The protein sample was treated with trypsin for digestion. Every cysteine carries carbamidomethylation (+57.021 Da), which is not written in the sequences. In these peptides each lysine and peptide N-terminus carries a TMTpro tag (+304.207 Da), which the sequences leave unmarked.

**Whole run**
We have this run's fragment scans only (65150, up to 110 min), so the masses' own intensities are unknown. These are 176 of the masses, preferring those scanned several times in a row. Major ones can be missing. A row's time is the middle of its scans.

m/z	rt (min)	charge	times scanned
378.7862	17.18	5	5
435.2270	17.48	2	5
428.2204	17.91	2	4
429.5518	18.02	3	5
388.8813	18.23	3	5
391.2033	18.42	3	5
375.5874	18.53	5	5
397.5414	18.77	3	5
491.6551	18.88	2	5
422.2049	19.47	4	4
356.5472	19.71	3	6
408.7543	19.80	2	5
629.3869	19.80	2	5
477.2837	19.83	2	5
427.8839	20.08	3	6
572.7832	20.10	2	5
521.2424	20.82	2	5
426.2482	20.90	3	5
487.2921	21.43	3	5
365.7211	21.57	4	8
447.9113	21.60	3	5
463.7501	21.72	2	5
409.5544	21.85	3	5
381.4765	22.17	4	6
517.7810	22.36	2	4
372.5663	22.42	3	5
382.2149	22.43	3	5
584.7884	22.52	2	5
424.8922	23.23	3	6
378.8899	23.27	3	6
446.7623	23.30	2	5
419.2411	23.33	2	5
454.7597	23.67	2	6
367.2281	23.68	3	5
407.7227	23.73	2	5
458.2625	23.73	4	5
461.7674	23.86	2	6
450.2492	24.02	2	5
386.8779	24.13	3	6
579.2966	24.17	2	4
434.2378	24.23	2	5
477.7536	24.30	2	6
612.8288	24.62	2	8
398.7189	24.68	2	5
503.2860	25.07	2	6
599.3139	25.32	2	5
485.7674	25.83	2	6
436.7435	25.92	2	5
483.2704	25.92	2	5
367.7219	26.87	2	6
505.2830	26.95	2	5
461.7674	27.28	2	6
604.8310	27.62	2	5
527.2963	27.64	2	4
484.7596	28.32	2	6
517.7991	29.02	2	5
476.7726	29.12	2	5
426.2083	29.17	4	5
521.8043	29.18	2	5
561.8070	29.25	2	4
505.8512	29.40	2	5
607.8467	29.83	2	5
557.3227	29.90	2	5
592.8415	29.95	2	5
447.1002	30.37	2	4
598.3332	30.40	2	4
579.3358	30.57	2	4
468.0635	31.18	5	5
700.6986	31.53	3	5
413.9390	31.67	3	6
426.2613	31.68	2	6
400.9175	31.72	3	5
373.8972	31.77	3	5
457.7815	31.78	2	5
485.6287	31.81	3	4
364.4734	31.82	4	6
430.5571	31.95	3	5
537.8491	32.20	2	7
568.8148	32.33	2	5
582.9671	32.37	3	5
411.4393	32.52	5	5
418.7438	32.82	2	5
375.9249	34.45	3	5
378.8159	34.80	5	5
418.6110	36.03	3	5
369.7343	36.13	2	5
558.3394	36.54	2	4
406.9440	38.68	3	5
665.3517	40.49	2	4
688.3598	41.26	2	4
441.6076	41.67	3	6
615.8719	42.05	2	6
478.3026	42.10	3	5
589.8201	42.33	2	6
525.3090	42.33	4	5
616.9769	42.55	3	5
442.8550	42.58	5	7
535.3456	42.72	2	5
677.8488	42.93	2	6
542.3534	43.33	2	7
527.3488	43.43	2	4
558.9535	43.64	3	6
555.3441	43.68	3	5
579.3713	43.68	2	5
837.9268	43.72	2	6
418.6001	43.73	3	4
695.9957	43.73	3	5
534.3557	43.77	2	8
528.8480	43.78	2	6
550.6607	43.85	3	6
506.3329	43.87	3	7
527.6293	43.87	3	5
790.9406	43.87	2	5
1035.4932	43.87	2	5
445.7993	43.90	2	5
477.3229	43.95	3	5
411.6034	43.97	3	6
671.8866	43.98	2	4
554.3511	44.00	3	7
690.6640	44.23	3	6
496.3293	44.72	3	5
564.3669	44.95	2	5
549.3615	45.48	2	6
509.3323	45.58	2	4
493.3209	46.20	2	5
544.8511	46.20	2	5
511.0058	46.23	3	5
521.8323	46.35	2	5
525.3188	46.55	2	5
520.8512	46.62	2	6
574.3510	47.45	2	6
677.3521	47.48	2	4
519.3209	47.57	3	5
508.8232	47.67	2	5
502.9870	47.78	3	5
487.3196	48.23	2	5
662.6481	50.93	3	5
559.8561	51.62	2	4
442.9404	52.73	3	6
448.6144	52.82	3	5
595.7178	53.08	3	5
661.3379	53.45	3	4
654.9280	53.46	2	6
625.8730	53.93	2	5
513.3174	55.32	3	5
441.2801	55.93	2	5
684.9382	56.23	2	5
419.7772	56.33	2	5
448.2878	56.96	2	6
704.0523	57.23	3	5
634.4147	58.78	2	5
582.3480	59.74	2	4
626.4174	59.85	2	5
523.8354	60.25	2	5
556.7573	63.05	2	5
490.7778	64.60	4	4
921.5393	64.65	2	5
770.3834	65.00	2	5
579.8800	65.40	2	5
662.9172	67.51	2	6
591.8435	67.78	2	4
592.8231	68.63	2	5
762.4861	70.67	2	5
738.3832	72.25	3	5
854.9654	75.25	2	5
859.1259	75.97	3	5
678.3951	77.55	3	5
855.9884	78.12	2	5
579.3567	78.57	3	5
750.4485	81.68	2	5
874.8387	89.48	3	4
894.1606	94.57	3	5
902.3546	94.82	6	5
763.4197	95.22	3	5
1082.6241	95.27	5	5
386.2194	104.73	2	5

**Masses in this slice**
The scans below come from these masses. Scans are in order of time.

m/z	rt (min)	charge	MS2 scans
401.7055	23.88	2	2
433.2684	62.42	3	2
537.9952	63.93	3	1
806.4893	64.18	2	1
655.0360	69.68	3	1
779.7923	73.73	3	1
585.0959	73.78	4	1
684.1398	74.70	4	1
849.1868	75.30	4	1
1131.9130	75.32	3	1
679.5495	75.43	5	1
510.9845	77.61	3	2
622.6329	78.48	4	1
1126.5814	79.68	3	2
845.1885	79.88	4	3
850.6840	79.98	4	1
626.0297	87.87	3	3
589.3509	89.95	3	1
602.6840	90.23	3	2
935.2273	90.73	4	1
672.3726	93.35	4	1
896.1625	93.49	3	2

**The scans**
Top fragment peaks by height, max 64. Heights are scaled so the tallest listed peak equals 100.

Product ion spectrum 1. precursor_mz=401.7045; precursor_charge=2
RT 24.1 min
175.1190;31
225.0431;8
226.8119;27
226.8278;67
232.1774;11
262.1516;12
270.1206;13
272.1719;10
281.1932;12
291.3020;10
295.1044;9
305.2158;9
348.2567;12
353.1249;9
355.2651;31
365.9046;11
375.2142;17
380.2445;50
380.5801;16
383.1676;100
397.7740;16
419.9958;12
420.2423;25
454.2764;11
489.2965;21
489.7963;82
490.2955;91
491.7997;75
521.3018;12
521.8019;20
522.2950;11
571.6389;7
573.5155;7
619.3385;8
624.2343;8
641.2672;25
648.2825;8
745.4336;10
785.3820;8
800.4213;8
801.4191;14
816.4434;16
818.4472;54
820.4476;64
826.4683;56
What each peak is: none
Call: no confident match

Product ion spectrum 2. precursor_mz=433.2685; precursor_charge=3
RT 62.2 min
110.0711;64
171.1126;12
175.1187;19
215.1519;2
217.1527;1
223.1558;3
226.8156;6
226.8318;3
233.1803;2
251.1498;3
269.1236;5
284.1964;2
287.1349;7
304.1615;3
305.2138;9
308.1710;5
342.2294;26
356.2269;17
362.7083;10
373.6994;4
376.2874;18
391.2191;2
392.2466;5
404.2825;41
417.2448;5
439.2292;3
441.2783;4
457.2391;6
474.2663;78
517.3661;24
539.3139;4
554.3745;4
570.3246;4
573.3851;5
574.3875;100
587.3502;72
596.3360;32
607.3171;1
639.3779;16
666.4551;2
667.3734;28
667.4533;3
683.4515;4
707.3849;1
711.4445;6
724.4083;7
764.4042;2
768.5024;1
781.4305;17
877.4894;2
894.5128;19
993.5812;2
What each peak is: 175.1187 y1 +R, 304.1615 y2 +E, 417.2448 y3 +L, 474.2663 y4 +G, 587.3502 y5 +L, 724.4083 y6 +H, 362.7083 y6^2, 781.4305 y7 +G, 391.2191 y7^2, 894.5128 y8 +L, 404.2825 b1 +V, 517.3661 b2 +L, 574.3875 b3 +G, 711.4445 b4 +H, 356.2269 b4^2, 441.2783 b6^2 +LG, 287.1349 y2-NH3, 457.2391 y4-NH3, 570.3246 y5-NH3, 707.3849 y6-NH3, 764.4042 y7-NH3, 877.4894 y8-NH3, 376.2874 a1, 683.4515 a4, 171.1126 internal-LG, 223.1558 internal-HL-CO, 251.1498 internal-HL, 284.1964 internal-LGL, 308.1710 internal-LGH, 110.0711 immonium H, 305.2138 whole tag
Call: VLGHLGLER
Confidence: very high, 99%

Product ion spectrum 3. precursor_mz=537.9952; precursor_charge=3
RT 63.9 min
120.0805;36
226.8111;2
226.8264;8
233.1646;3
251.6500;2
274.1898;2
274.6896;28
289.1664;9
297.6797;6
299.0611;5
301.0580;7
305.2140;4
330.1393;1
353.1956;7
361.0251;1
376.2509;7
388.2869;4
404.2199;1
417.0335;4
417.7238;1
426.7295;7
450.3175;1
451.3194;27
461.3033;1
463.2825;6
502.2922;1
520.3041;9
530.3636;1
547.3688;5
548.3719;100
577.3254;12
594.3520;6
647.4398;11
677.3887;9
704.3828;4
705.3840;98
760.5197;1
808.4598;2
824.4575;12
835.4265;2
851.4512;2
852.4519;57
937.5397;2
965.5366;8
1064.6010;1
What each peak is: 451.3194 y1 +K, 548.3719 y2 +P, 274.6896 y2^2, 647.4398 y3 +V, 760.5197 y4 +I, 376.2509 b1 +A, 463.2825 b2 +S, 520.3041 b3 +G, 577.3254 b4 +G, 705.3840 b5 +Q, 852.4519 b6 +F, 965.5366 b7 +I, 1064.6010 b8 +V, 530.3636 y2-H2O, 502.2922 b3-H2O, 835.4265 b6-NH3, 677.3887 a5, 824.4575 a6, 937.5397 a7, 330.1393 internal-SGGQ, 120.0805 immonium F, 305.2140 whole tag
Call: ASGGQFIVPK
Confidence: very high, 99%

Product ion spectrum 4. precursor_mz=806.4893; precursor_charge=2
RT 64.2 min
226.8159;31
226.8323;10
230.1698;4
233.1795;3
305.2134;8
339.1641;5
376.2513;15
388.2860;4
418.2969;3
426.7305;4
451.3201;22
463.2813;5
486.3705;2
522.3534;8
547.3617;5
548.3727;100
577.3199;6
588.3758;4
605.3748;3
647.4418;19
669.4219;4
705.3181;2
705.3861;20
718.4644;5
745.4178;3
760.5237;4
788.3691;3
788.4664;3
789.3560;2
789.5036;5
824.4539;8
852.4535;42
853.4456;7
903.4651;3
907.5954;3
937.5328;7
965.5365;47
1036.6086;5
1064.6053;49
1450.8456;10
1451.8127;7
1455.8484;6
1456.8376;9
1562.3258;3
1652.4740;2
Same neutral mass as scan 3, at another charge and at about the same time. The peaks in common include that scan's b5, b6, b7, b8, y1, y2, y3 and y4.
What each peak is: 451.3201 y1 +K, 548.3727 y2 +P, 647.4418 y3 +V, 760.5237 y4 +I, 907.5954 y5 +F, 376.2513 b1 +A, 463.2813 b2 +S, 705.3861 b5 +GGQ, 852.4535 b6 +F, 965.5365 b7 +I, 1064.6053 b8 +V, 824.4539 a6, 1036.6086 a8, 305.2134 whole tag
Call: ASGGQFIVPK
Confidence: very high, 99%

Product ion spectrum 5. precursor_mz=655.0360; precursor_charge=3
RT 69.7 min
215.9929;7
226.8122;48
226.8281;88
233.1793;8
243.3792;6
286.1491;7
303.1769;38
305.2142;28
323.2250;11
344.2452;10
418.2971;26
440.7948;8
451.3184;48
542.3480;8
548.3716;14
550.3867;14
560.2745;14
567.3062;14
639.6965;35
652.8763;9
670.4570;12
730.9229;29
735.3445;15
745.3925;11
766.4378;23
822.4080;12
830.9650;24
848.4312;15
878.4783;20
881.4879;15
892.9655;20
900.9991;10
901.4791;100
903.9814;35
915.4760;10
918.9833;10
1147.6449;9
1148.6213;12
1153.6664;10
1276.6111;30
What each peak is: none
Call: unassigned

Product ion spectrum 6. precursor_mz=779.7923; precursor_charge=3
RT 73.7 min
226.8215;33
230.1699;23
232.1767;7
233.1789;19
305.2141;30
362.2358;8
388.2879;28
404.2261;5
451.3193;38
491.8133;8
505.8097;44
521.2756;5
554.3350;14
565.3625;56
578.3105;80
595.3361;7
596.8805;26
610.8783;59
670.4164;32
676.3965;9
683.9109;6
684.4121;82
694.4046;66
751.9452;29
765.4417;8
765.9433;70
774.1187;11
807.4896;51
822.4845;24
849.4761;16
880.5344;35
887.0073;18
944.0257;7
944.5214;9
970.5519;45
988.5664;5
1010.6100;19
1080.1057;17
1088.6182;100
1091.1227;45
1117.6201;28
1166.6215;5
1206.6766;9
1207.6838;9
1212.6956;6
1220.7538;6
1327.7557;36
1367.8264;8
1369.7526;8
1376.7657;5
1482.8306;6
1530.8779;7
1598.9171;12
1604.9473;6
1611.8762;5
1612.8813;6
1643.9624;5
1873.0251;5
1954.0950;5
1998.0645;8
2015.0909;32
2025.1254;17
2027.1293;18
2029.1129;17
What each peak is: 451.3193 y1 +K, 565.3625 y2 +N, 694.4046 y3 +E, 807.4896 y4 +I, 970.5519 y5 +Y, 1117.6201 y6 +F, 1327.7557 y8 +PL, 880.5344 y9^2 +K, 988.5664 y11^2 +TD, 362.2358 b1 +G, 578.3105 b3 +TD, 1010.6100 b4 +K, 505.8097 b4^2, 554.3350 b5^2 +P, 1220.7538 b6 +L, 610.8783 b6^2, 1367.8264 b7 +F, 684.4121 b7^2, 1530.8779 b8 +Y, 765.9433 b8^2, 1643.9624 b9 +I, 822.4845 b9^2, 887.0073 b10^2 +E, 944.0257 b11^2 +N, 676.3965 y3-H2O, 1212.6956 y7-H2O, 774.1187 prec-NH3^3, 521.2756 internal-PLFY, 305.2141 whole tag, 944.5214 b11^2+i
Call: GTDKPLFYIENK
Confidence: very high, 99%

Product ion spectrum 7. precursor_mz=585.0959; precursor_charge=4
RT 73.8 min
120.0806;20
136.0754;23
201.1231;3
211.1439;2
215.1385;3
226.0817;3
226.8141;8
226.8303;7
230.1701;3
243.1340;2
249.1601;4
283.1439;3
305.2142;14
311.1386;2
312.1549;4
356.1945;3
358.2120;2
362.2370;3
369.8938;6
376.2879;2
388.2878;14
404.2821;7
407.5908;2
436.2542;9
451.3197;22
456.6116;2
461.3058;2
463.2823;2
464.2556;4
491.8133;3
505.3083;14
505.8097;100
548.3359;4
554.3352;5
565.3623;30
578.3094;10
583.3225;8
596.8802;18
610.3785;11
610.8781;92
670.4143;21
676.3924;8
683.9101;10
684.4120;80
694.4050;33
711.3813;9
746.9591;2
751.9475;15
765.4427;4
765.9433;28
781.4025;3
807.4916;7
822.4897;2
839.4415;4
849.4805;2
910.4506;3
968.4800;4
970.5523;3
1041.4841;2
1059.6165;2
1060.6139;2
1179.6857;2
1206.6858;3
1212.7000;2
Same neutral mass as scan 6, in a different charge state and at about the same time. The peaks in common include scan 6's b7^2, b8^2, b9^2, y1, y2, y3, y4 and y5.
What each peak is: 451.3197 y1 +K, 565.3623 y2 +N, 694.4050 y3 +E, 807.4916 y4 +I, 970.5523 y5 +Y, 362.2370 b1 +G, 463.2823 b2 +T, 578.3094 b3 +D, 505.8097 b4^2 +K, 554.3352 b5^2 +P, 610.8781 b6^2 +L, 684.4120 b7^2 +F, 765.9433 b8^2 +Y, 822.4897 b9^2 +I, 548.3359 y2-NH3, 676.3924 y3-H2O, 1212.7000 y7-H2O, 211.1439 internal-PL, 215.1385 internal-IE-CO, 243.1340 internal-IE, 283.1439 internal-FY-CO, 311.1386 internal-FY, 358.2120 internal-PLF, 120.0806 immonium F, 136.0754 immonium Y, 305.2142 whole tag
Call: GTDKPLFYIENK
Confidence: very high, 99%

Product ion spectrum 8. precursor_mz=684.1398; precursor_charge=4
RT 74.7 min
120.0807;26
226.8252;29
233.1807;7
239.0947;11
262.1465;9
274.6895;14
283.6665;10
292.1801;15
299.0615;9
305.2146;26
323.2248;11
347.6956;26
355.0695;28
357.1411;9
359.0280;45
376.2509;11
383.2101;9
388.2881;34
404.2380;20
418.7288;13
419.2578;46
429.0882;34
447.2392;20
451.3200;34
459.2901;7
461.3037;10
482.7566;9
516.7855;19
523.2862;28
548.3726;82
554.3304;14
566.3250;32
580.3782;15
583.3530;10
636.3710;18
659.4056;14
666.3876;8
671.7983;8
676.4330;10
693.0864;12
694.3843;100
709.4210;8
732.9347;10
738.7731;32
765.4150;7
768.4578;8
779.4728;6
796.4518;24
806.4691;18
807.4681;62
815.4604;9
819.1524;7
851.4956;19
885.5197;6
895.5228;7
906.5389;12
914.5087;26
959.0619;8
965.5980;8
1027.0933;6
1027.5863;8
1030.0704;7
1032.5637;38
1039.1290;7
What each peak is: 451.3200 y1 +K, 548.3726 y2 +P, 274.6895 y2^2, 676.4330 y3 +Q, 1032.5637 y7, 516.7855 y7^2, 732.9347 y8^2 +K, 806.4691 y9^2 +F, 914.5087 y11^2 +SE, 419.2578 b1 +N, 566.3250 b2 +F, 694.3843 b3 +Q, 807.4681 b4 +L, 906.5389 b5 +V, 851.4956 b9^2, 659.4056 y3-NH3, 666.3876 a3, 779.4728 a4, 357.1411 internal-PSGD, 580.3782 internal-FK, 709.4210 internal-EFK, 796.4518 internal-SEFK, 120.0807 immonium F, 305.2146 whole tag
Call: NFQLVSEFKPSGDQPK
Confidence: very high, 99%

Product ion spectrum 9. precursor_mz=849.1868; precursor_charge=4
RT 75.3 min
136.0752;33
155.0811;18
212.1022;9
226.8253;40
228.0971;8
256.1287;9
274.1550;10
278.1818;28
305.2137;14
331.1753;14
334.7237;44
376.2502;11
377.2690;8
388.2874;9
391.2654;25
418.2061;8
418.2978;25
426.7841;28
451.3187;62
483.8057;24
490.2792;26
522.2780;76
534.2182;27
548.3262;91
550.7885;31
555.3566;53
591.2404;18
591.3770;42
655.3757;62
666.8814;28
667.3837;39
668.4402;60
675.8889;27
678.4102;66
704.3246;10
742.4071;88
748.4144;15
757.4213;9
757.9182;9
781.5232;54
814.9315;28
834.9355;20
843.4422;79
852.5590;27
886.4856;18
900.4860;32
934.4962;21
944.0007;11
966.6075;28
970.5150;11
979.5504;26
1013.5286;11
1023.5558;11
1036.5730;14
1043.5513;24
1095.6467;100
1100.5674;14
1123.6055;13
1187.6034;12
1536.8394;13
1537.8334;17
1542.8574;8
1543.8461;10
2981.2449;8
What each peak is: 451.3187 y1 +K, 655.3757 y3 +GM[Oxidation], 742.4071 y4 +S, 1043.5513 y7 +PGF, 522.2780 y7^2, 1100.5674 y8 +G, 550.7885 y8^2, 1187.6034 y9 +S, 418.2978 b1 +L, 555.3566 b2 +H, 278.1818 b2^2, 668.4402 b3 +L, 334.7237 b3^2, 781.5232 b4 +I, 391.2654 b4^2, 852.5590 b5 +A, 426.7841 b5^2, 966.6075 b6 +N, 483.8057 b6^2, 1095.6467 b7 +E, 548.3262 b7^2, 675.8889 b10^2 +PGT, 757.4213 b11^2 +Y, 814.9315 b12^2 +D, 843.4422 b13^2 +G, 591.3770 y3-CH4SO, 678.4102 y4-CH4SO, 979.5504 y7-CH4SO, 490.2792 y7-CH4SO^2, 1036.5730 y8-CH4SO, 1123.6055 y9-CH4SO, 666.8814 b10-H2O^2, 748.4144 b11-H2O^2, 834.9355 b13-NH3^2, 934.4962 b15-H2O^2, 970.5150 b16-NH3^2, 1013.5286 b17-H2O^2, 155.0811 internal-PG, 212.1022 internal-GPG, 256.1287 internal-PGT, 534.2182 internal-PGTYD, 591.2404 internal-PGTYDG, 136.0752 immonium Y, 305.2137 whole tag, 667.3837 b10-H2O^2+i, 757.9182 b11^2+i
Call: LHLIANEPGTYDGISASYSGPGFSGM[Oxidation]K
Confidence: very high, 99%

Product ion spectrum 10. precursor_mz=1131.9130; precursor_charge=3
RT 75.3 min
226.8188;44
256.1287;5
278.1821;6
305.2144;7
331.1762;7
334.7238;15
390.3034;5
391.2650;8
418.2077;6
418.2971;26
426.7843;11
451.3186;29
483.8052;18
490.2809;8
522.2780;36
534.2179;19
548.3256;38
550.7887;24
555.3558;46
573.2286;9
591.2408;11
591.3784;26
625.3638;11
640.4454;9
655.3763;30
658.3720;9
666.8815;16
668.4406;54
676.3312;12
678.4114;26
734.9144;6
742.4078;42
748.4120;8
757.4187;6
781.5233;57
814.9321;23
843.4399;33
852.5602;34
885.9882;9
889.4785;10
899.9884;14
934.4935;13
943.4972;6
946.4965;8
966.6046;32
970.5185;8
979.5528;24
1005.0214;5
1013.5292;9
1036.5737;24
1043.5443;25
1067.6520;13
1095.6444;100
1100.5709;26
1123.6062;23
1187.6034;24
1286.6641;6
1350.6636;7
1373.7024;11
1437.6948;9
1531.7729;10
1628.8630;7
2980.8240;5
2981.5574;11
Same neutral mass as scan 9, at another charge and at about the same time. Shared peaks include scan 9's y1, y3, y4, y7, y7^2, y8, y8^2 and y9.
What each peak is: 451.3186 y1 +K, 655.3763 y3 +GM[Oxidation], 742.4078 y4 +S, 889.4785 y5 +F, 946.4965 y6 +G, 1043.5443 y7 +P, 522.2780 y7^2, 1100.5709 y8 +G, 550.7887 y8^2, 1187.6034 y9 +S, 1350.6636 y10 +Y, 1437.6948 y11 +S, 418.2971 b1 +L, 555.3558 b2 +H, 278.1821 b2^2, 668.4406 b3 +L, 334.7238 b3^2, 781.5233 b4 +I, 391.2650 b4^2, 852.5602 b5 +A, 426.7843 b5^2, 966.6046 b6 +N, 483.8052 b6^2, 1095.6444 b7 +E, 548.3256 b7^2, 625.3638 b9^2 +PG, 757.4187 b11^2 +TY, 1628.8630 b12 +D, 814.9321 b12^2, 843.4399 b13^2 +G, 899.9884 b14^2 +I, 943.4972 b15^2 +S, 591.3784 y3-CH4SO, 678.4114 y4-CH4SO, 979.5528 y7-CH4SO, 490.2809 y7-CH4SO^2, 1036.5737 y8-CH4SO, 1123.6062 y9-CH4SO, 1286.6641 y10-CH4SO, 1373.7024 y11-CH4SO, 1531.7729 y13-CH4SO, 666.8815 b10-H2O^2, 748.4120 b11-H2O^2, 934.4935 b15-H2O^2, 1013.5292 b17-H2O^2, 390.3034 a1, 640.4454 a3, 1067.6520 a7, 256.1287 internal-PGT, 534.2179 internal-PGTYD, 591.2408 internal-PGTYDG, 305.2144 whole tag
Call: LHLIANEPGTYDGISASYSGPGFSGM[Oxidation]K
Confidence: very high, 99%

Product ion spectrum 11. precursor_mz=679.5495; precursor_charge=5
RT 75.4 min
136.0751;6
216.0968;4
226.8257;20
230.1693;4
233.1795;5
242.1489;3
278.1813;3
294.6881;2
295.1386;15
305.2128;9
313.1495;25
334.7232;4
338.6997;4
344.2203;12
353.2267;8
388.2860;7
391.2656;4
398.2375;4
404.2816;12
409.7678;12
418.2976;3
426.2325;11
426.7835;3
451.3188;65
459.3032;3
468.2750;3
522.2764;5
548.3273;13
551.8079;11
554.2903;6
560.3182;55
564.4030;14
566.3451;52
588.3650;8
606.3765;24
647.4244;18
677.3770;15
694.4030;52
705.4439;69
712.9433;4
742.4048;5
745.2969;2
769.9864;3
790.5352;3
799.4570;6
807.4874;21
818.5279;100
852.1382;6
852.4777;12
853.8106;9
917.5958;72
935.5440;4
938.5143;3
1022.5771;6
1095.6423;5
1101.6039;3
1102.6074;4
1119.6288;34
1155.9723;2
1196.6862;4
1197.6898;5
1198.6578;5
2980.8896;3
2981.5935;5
The same neutral mass as scan 10, at another charge and at about the same time. The peaks in common include that scan's b3^2, b4^2, b5^2, b7, b7^2, y1, y4 and y7^2.
What each peak is: 451.3188 y1 +K, 742.4048 y4 +SGM[Oxidation], 522.2764 y7^2 +PGF, 418.2976 b1 +L, 278.1813 b2^2 +H, 334.7232 b3^2 +L, 391.2656 b4^2 +I, 426.7835 b5^2 +A, 1095.6423 b7 +NE, 548.3273 b7^2, 136.0751 immonium Y, 305.2128 whole tag
Call: LHLIANEPGTYDGISASYSGPGFSGM[Oxidation]K
Confidence: high, 90%
Probable co-eluting peptide: VTTVLVPSQLQDK, charge 3, m/z 679.41; its peaks: 566.3451 y2, 606.3765 b3, 694.4030 y3, 705.4439 b4, 807.4874 y4, 818.5279 b5, 917.5958 b6, 935.5440 y5, 1022.5771 y6, 1119.6288 y7

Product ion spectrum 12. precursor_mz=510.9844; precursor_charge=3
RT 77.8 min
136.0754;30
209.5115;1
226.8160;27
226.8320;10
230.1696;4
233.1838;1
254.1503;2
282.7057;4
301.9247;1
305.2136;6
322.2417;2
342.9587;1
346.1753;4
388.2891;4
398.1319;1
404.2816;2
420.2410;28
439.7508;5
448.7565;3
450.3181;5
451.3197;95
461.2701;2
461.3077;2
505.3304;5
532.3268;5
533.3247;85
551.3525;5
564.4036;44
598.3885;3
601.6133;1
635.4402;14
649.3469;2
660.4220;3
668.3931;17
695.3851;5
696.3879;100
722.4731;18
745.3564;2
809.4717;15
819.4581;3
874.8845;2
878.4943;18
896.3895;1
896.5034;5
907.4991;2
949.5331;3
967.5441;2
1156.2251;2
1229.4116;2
What each peak is: 451.3197 y1 +K, 564.4036 y2 +L, 282.7057 y2^2, 635.4402 y3 +A, 722.4731 y4 +S, 420.2410 b1 +D, 533.3247 b2 +L, 696.3879 b3 +Y, 809.4717 b4 +L, 896.5034 b5 +S, 967.5441 b6 +A, 878.4943 b5-H2O, 949.5331 b6-H2O, 505.3304 a2, 668.3931 a3, 136.0754 immonium Y, 305.2136 whole tag
Call: DLYLSALK
Confidence: very high, 99%

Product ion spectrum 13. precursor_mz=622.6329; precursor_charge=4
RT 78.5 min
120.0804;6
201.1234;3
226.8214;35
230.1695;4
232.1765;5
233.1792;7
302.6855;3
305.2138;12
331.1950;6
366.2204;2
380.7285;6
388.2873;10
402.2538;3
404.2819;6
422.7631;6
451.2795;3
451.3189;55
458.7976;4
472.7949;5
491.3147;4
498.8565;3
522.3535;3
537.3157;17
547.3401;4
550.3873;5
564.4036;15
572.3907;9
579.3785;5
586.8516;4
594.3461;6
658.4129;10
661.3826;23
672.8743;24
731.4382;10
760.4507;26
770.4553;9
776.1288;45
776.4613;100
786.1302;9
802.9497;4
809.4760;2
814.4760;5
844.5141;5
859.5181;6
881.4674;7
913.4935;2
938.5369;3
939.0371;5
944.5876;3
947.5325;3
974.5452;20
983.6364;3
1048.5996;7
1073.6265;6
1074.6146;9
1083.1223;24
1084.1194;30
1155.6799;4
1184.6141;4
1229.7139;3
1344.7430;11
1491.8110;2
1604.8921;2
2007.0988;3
What each peak is: 451.3189 y1 +K, 498.8565 y3^2 +LK, 572.3907 y4^2 +F, 658.4129 y6^2 +GD, 944.5876 b5, 472.7949 b5^2, 1073.6265 b6 +E, 537.3157 b6^2, 586.8516 b7^2 +V, 1229.7139 b8 +G, 1344.7430 b9 +D, 672.8743 b9^2, 1491.8110 b10 +F, 1604.8921 b11 +L, 802.9497 b11^2, 814.4760 b4-NH3, 120.0804 immonium F, 305.2138 whole tag
Call: REQLLEVGDFLKK
Confidence: very high, 99%

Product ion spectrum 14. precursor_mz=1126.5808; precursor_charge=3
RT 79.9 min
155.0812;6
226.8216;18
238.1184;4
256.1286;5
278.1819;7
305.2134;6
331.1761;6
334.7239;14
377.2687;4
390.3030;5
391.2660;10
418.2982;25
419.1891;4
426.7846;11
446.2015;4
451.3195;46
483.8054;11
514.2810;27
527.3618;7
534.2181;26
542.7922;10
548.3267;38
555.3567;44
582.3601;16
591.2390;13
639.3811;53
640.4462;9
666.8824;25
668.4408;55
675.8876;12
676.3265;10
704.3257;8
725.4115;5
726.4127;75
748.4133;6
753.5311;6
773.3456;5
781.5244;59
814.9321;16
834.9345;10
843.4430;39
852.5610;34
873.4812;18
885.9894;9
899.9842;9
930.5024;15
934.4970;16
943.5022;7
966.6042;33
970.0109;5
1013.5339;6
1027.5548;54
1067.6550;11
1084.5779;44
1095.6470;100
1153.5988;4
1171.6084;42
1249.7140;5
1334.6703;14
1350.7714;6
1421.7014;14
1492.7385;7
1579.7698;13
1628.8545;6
Compared with scan 11, this peptide measures about 15.99 Da lighter. Recurring here: scan 11's b1, b2^2, b3^2, b4^2, b5^2, b7, b7^2 and y1. Shifted by that mass, divided by the ion's charge: that scan's y4 to 726.4127, y7^2 to 514.2810.
What each peak is: 451.3195 y1 +K, 582.3601 y2 +M, 639.3811 y3 +G, 726.4127 y4 +S, 873.4812 y5 +F, 930.5024 y6 +G, 1027.5548 y7 +P, 514.2810 y7^2, 1084.5779 y8 +G, 542.7922 y8^2, 1171.6084 y9 +S, 1334.6703 y10 +Y, 1421.7014 y11 +S, 1492.7385 y12 +A, 1579.7698 y13 +S, 418.2982 b1 +L, 555.3567 b2 +H, 278.1819 b2^2, 668.4408 b3 +L, 334.7239 b3^2, 781.5244 b4 +I, 391.2660 b4^2, 852.5610 b5 +A, 426.7846 b5^2, 966.6042 b6 +N, 483.8054 b6^2, 1095.6470 b7 +E, 548.3267 b7^2, 1249.7140 b9 +PG, 1350.7714 b10 +T, 675.8876 b10^2, 1628.8545 b12 +YD, 814.9321 b12^2, 843.4430 b13^2 +G, 899.9842 b14^2 +I, 943.5022 b15^2 +S, 1153.5988 y9-H2O, 666.8824 b10-H2O^2, 748.4133 b11-H2O^2, 834.9345 b13-NH3^2, 934.4970 b15-H2O^2, 970.0109 b16-H2O^2, 1013.5339 b17-H2O^2, 390.3030 a1, 527.3618 a2, 640.4462 a3, 753.5311 a4, 1067.6550 a7, 155.0812 internal-PG, 238.1184 internal-PGT-H2O, 256.1286 internal-PGT, 419.1891 internal-PGTY, 446.2015 internal-PGFSG, 534.2181 internal-PGTYD, 591.2390 internal-PGTYDG, 305.2134 whole tag
Call: LHLIANEPGTYDGISASYSGPGFSGMK
Confidence: very high, 99%

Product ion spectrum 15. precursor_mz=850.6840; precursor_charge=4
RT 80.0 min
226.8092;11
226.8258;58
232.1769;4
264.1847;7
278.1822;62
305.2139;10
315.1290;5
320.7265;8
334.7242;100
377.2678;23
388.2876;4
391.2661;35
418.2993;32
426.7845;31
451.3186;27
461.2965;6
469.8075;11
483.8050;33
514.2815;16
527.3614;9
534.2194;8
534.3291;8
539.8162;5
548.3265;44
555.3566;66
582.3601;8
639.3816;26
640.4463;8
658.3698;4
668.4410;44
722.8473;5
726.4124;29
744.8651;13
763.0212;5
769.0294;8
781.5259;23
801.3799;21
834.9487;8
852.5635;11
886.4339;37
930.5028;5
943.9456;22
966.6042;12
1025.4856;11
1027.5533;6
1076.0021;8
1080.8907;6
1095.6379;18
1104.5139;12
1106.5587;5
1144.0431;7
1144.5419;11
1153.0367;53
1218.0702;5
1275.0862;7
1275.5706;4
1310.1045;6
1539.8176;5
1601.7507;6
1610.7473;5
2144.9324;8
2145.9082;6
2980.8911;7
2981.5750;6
What each peak is: none
Call: unknown

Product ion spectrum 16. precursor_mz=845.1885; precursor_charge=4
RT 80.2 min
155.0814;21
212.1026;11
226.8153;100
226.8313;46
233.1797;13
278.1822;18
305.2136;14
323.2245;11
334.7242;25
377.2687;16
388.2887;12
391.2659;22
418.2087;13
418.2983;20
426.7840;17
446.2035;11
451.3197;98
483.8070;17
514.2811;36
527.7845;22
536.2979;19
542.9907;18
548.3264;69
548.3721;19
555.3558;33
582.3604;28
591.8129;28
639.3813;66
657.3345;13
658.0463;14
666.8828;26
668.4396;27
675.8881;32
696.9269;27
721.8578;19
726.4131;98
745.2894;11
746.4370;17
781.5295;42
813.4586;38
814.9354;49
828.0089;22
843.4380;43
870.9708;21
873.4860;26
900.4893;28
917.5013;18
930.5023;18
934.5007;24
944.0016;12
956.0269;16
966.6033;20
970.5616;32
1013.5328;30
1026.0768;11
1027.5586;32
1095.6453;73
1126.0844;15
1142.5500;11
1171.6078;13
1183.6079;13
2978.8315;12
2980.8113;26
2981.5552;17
Same neutral mass as scan 14, at another charge and at about the same time. Recurring here: that scan's y2, y3, y4, y5, y6, y7, y7^2 and y9.
What each peak is: 451.3197 y1 +K, 582.3604 y2 +M, 639.3813 y3 +G, 726.4131 y4 +S, 873.4860 y5 +F, 930.5023 y6 +G, 1027.5586 y7 +P, 514.2811 y7^2, 1171.6078 y9 +SG, 418.2983 b1 +L, 555.3558 b2 +H, 278.1822 b2^2, 668.4396 b3 +L, 334.7242 b3^2, 781.5295 b4 +I, 391.2659 b4^2, 426.7840 b5^2 +A, 966.6033 b6 +N, 483.8070 b6^2, 1095.6453 b7 +E, 548.3264 b7^2, 675.8881 b10^2 +PGT, 814.9354 b12^2 +YD, 843.4380 b13^2 +G, 666.8828 b10-H2O^2, 934.5007 b15-H2O^2, 1013.5328 b17-H2O^2, 155.0814 internal-PG, 212.1026 internal-GPG, 446.2035 internal-PGFSG, 305.2136 whole tag
Call: LHLIANEPGTYDGISASYSGPGFSGMK
Confidence: very high, 99%

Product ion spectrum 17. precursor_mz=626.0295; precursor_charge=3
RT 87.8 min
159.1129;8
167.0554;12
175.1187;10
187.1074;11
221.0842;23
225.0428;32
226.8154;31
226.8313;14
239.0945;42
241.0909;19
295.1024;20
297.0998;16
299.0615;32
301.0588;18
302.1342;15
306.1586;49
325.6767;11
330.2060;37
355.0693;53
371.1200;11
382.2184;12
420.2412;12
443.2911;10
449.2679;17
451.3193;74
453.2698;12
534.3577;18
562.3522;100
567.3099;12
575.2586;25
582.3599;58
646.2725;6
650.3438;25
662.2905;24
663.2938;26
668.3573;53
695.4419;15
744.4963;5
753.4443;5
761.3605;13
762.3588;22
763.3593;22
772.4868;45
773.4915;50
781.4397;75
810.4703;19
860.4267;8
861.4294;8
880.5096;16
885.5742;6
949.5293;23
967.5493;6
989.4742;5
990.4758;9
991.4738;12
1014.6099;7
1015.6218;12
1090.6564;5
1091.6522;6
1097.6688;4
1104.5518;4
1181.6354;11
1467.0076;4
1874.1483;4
What each peak is: 451.3193 y1 +K, 582.3599 y2 +M, 695.4419 y3 +L, 810.4703 y4 +D, 420.2412 b1 +D, 567.3099 b2 +F, 668.3573 b3 +T, 781.4397 b4 +L, 880.5096 b5 +V, 967.5493 b6 +S, 1181.6354 b8 +VD, 650.3438 b3-H2O, 949.5293 b6-H2O, 753.4443 a4, 302.1342 internal-SVD
Call: DFTLVSVDLMK
Confidence: very high, 99%
Probable co-eluting peptide: SGIPLLEVVSGPDMR, charge 3, m/z 625.35; its peaks: 175.1187 y1, 306.1586 y2, 449.2679 b2, 562.3522 b3, 575.2586 y5, 662.2905 y6, 761.3605 y7, 772.4868 b5, 860.4267 y8, 885.5742 b6, 989.4742 y9, 1014.6099 b7

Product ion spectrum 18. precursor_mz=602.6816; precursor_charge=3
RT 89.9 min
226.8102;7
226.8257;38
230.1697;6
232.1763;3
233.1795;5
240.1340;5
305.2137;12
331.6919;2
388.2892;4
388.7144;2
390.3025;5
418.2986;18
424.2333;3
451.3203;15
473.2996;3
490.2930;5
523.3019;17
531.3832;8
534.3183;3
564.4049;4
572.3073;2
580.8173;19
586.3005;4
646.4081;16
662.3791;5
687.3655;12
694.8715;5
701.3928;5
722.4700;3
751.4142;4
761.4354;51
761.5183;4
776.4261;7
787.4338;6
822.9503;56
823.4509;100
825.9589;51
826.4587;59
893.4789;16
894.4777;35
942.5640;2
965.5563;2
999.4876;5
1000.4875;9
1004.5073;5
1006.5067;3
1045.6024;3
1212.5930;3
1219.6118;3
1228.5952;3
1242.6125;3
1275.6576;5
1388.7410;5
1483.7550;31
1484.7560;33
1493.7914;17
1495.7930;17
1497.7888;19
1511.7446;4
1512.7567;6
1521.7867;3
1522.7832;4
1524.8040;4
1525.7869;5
What each peak is: none
Call: no reliable match

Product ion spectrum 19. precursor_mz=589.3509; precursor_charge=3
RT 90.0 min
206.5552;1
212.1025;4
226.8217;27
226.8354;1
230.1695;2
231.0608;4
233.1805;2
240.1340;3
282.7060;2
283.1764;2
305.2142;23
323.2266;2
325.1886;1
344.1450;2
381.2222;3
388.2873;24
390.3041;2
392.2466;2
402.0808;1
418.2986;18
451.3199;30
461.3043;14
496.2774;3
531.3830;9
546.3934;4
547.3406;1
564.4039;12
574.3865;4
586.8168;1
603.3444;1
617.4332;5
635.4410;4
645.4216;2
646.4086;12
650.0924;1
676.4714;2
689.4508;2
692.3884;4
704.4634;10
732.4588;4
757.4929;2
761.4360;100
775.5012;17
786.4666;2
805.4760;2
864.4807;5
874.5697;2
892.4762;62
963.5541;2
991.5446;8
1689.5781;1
What each peak is: 451.3199 y1 +K, 564.4039 y2 +L, 282.7060 y2^2, 635.4410 y3 +A, 704.4634 y4 +S[Dehydrated], 775.5012 y5 +A, 874.5697 y6 +V, 418.2986 b1 +L, 531.3830 b2 +I, 646.4086 b3 +D, 761.4360 b4 +D, 892.4762 b5 +M, 991.5446 b6 +V, 546.3934 y2-H2O, 617.4332 y3-H2O, 757.4929 y5-H2O, 390.3041 a1, 864.4807 a5, 963.5541 a6, 212.1025 internal-AS[Dehydrated]A, 231.0608 internal-DD, 240.1340 internal-VAS[Dehydrated], 325.1886 internal-AS[Dehydrated]AL, 344.1450 internal-IDD, 305.2142 whole tag
Call: LIDDMVAS[Dehydrated]ALK
Confidence: high, 90%

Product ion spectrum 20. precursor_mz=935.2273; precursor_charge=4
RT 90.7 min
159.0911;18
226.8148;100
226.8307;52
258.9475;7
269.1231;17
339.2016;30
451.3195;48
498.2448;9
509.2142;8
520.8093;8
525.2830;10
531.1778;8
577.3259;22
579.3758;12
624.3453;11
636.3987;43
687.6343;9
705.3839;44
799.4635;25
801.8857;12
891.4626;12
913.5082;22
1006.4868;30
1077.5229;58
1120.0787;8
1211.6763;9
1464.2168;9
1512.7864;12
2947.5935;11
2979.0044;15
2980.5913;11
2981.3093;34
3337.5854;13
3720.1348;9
What each peak is: 451.3195 y1 +K, 579.3758 y2 +Q, 636.3987 y3 +G, 799.4635 y4 +Y, 913.5082 y5 +N, 1211.6763 y8 +GLQ, 1512.7864 y11 +ATE, 577.3259 b3 +SGQ, 705.3839 b4 +Q, 891.4626 b5 +W, 1006.4868 b6 +D, 1077.5229 b7 +A, 269.1231 internal-PNG, 339.2016 internal-PLQ, 525.2830 internal-PLQW, 624.3453 internal-PLQWV, 159.0911 immonium W
Call: SGQQWDAPNGWAPLQWVATEGLQNYGQK
Confidence: high, 90%

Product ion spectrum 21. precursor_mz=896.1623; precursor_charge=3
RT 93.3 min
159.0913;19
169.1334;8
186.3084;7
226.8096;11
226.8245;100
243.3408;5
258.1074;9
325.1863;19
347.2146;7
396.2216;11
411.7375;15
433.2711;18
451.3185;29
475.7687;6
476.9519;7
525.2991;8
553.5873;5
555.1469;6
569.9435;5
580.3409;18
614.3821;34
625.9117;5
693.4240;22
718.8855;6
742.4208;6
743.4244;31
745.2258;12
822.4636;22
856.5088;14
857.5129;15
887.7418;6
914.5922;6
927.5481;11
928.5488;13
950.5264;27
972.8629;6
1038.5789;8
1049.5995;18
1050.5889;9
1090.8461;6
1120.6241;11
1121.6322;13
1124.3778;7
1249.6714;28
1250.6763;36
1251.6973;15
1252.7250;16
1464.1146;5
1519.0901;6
What each peak is: 451.3185 y1 +K, 614.3821 y2 +Y, 743.4244 y3 +E, 856.5088 y4 +L, 927.5481 y5 +A, 433.2711 b1 +Q, 580.3409 b2 +F, 693.4240 b3 +L, 822.4636 b4 +E, 950.5264 b5 +Q, 1049.5995 b6 +V, 1120.6241 b7 +A, 1249.6714 b8 +E, 1038.5789 y6-NH3, 258.1074 internal-EQ, 325.1863 internal-PVQ, 396.2216 internal-PVQA, 159.0913 immonium W, 857.5129 y4+i, 1121.6322 b7+i, 1250.6763 b8+i
Call: QFLEQVAEWPVQALEYK
Confidence: very high, 99%

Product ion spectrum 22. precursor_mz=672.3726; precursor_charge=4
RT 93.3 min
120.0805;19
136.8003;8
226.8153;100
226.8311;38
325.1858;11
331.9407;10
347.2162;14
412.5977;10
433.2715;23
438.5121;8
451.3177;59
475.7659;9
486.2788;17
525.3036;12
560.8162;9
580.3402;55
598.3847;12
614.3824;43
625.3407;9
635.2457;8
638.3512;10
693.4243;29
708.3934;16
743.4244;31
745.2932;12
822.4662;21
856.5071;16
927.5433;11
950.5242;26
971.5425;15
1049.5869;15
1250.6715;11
Same neutral mass as scan 21, at another charge and at about the same time. Shared peaks include that scan's b4, b5, b6, y1, y2, y3, y4 and y5.
What each peak is: 451.3177 y1 +K, 614.3824 y2 +Y, 743.4244 y3 +E, 856.5071 y4 +L, 927.5433 y5 +A, 433.2715 b1 +Q, 580.3402 b2 +F, 693.4243 b3 +L, 822.4662 b4 +E, 950.5242 b5 +Q, 1049.5869 b6 +V, 325.1858 internal-PVQ, 638.3512 internal-PVQALE, 120.0805 immonium F
Call: QFLEQVAEWPVQALEYK
Confidence: very high, 99%

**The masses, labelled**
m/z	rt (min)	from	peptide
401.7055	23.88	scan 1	unknown
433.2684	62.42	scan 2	VLGHLGLER
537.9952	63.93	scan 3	ASGGQFIVPK
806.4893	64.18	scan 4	ASGGQFIVPK
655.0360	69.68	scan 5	unknown
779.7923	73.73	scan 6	GTDKPLFYIENK
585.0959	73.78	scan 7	GTDKPLFYIENK
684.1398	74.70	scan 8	NFQLVSEFKPSGDQPK
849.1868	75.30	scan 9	LHLIANEPGTYDGISASYSGPGFSGM[Oxidation]K
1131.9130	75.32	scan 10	LHLIANEPGTYDGISASYSGPGFSGM[Oxidation]K
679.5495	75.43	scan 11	LHLIANEPGTYDGISASYSGPGFSGM[Oxidation]K
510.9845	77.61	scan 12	DLYLSALK
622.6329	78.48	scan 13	REQLLEVGDFLKK
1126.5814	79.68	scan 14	LHLIANEPGTYDGISASYSGPGFSGMK
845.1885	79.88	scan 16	LHLIANEPGTYDGISASYSGPGFSGMK
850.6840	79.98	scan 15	unknown
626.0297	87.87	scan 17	DFTLVSVDLMK
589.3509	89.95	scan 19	LIDDMVAS[Dehydrated]ALK
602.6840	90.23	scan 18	unknown
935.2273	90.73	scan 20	SGQQWDAPNGWAPLQWVATEGLQNYGQK
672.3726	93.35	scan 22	QFLEQVAEWPVQALEYK
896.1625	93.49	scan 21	QFLEQVAEWPVQALEYK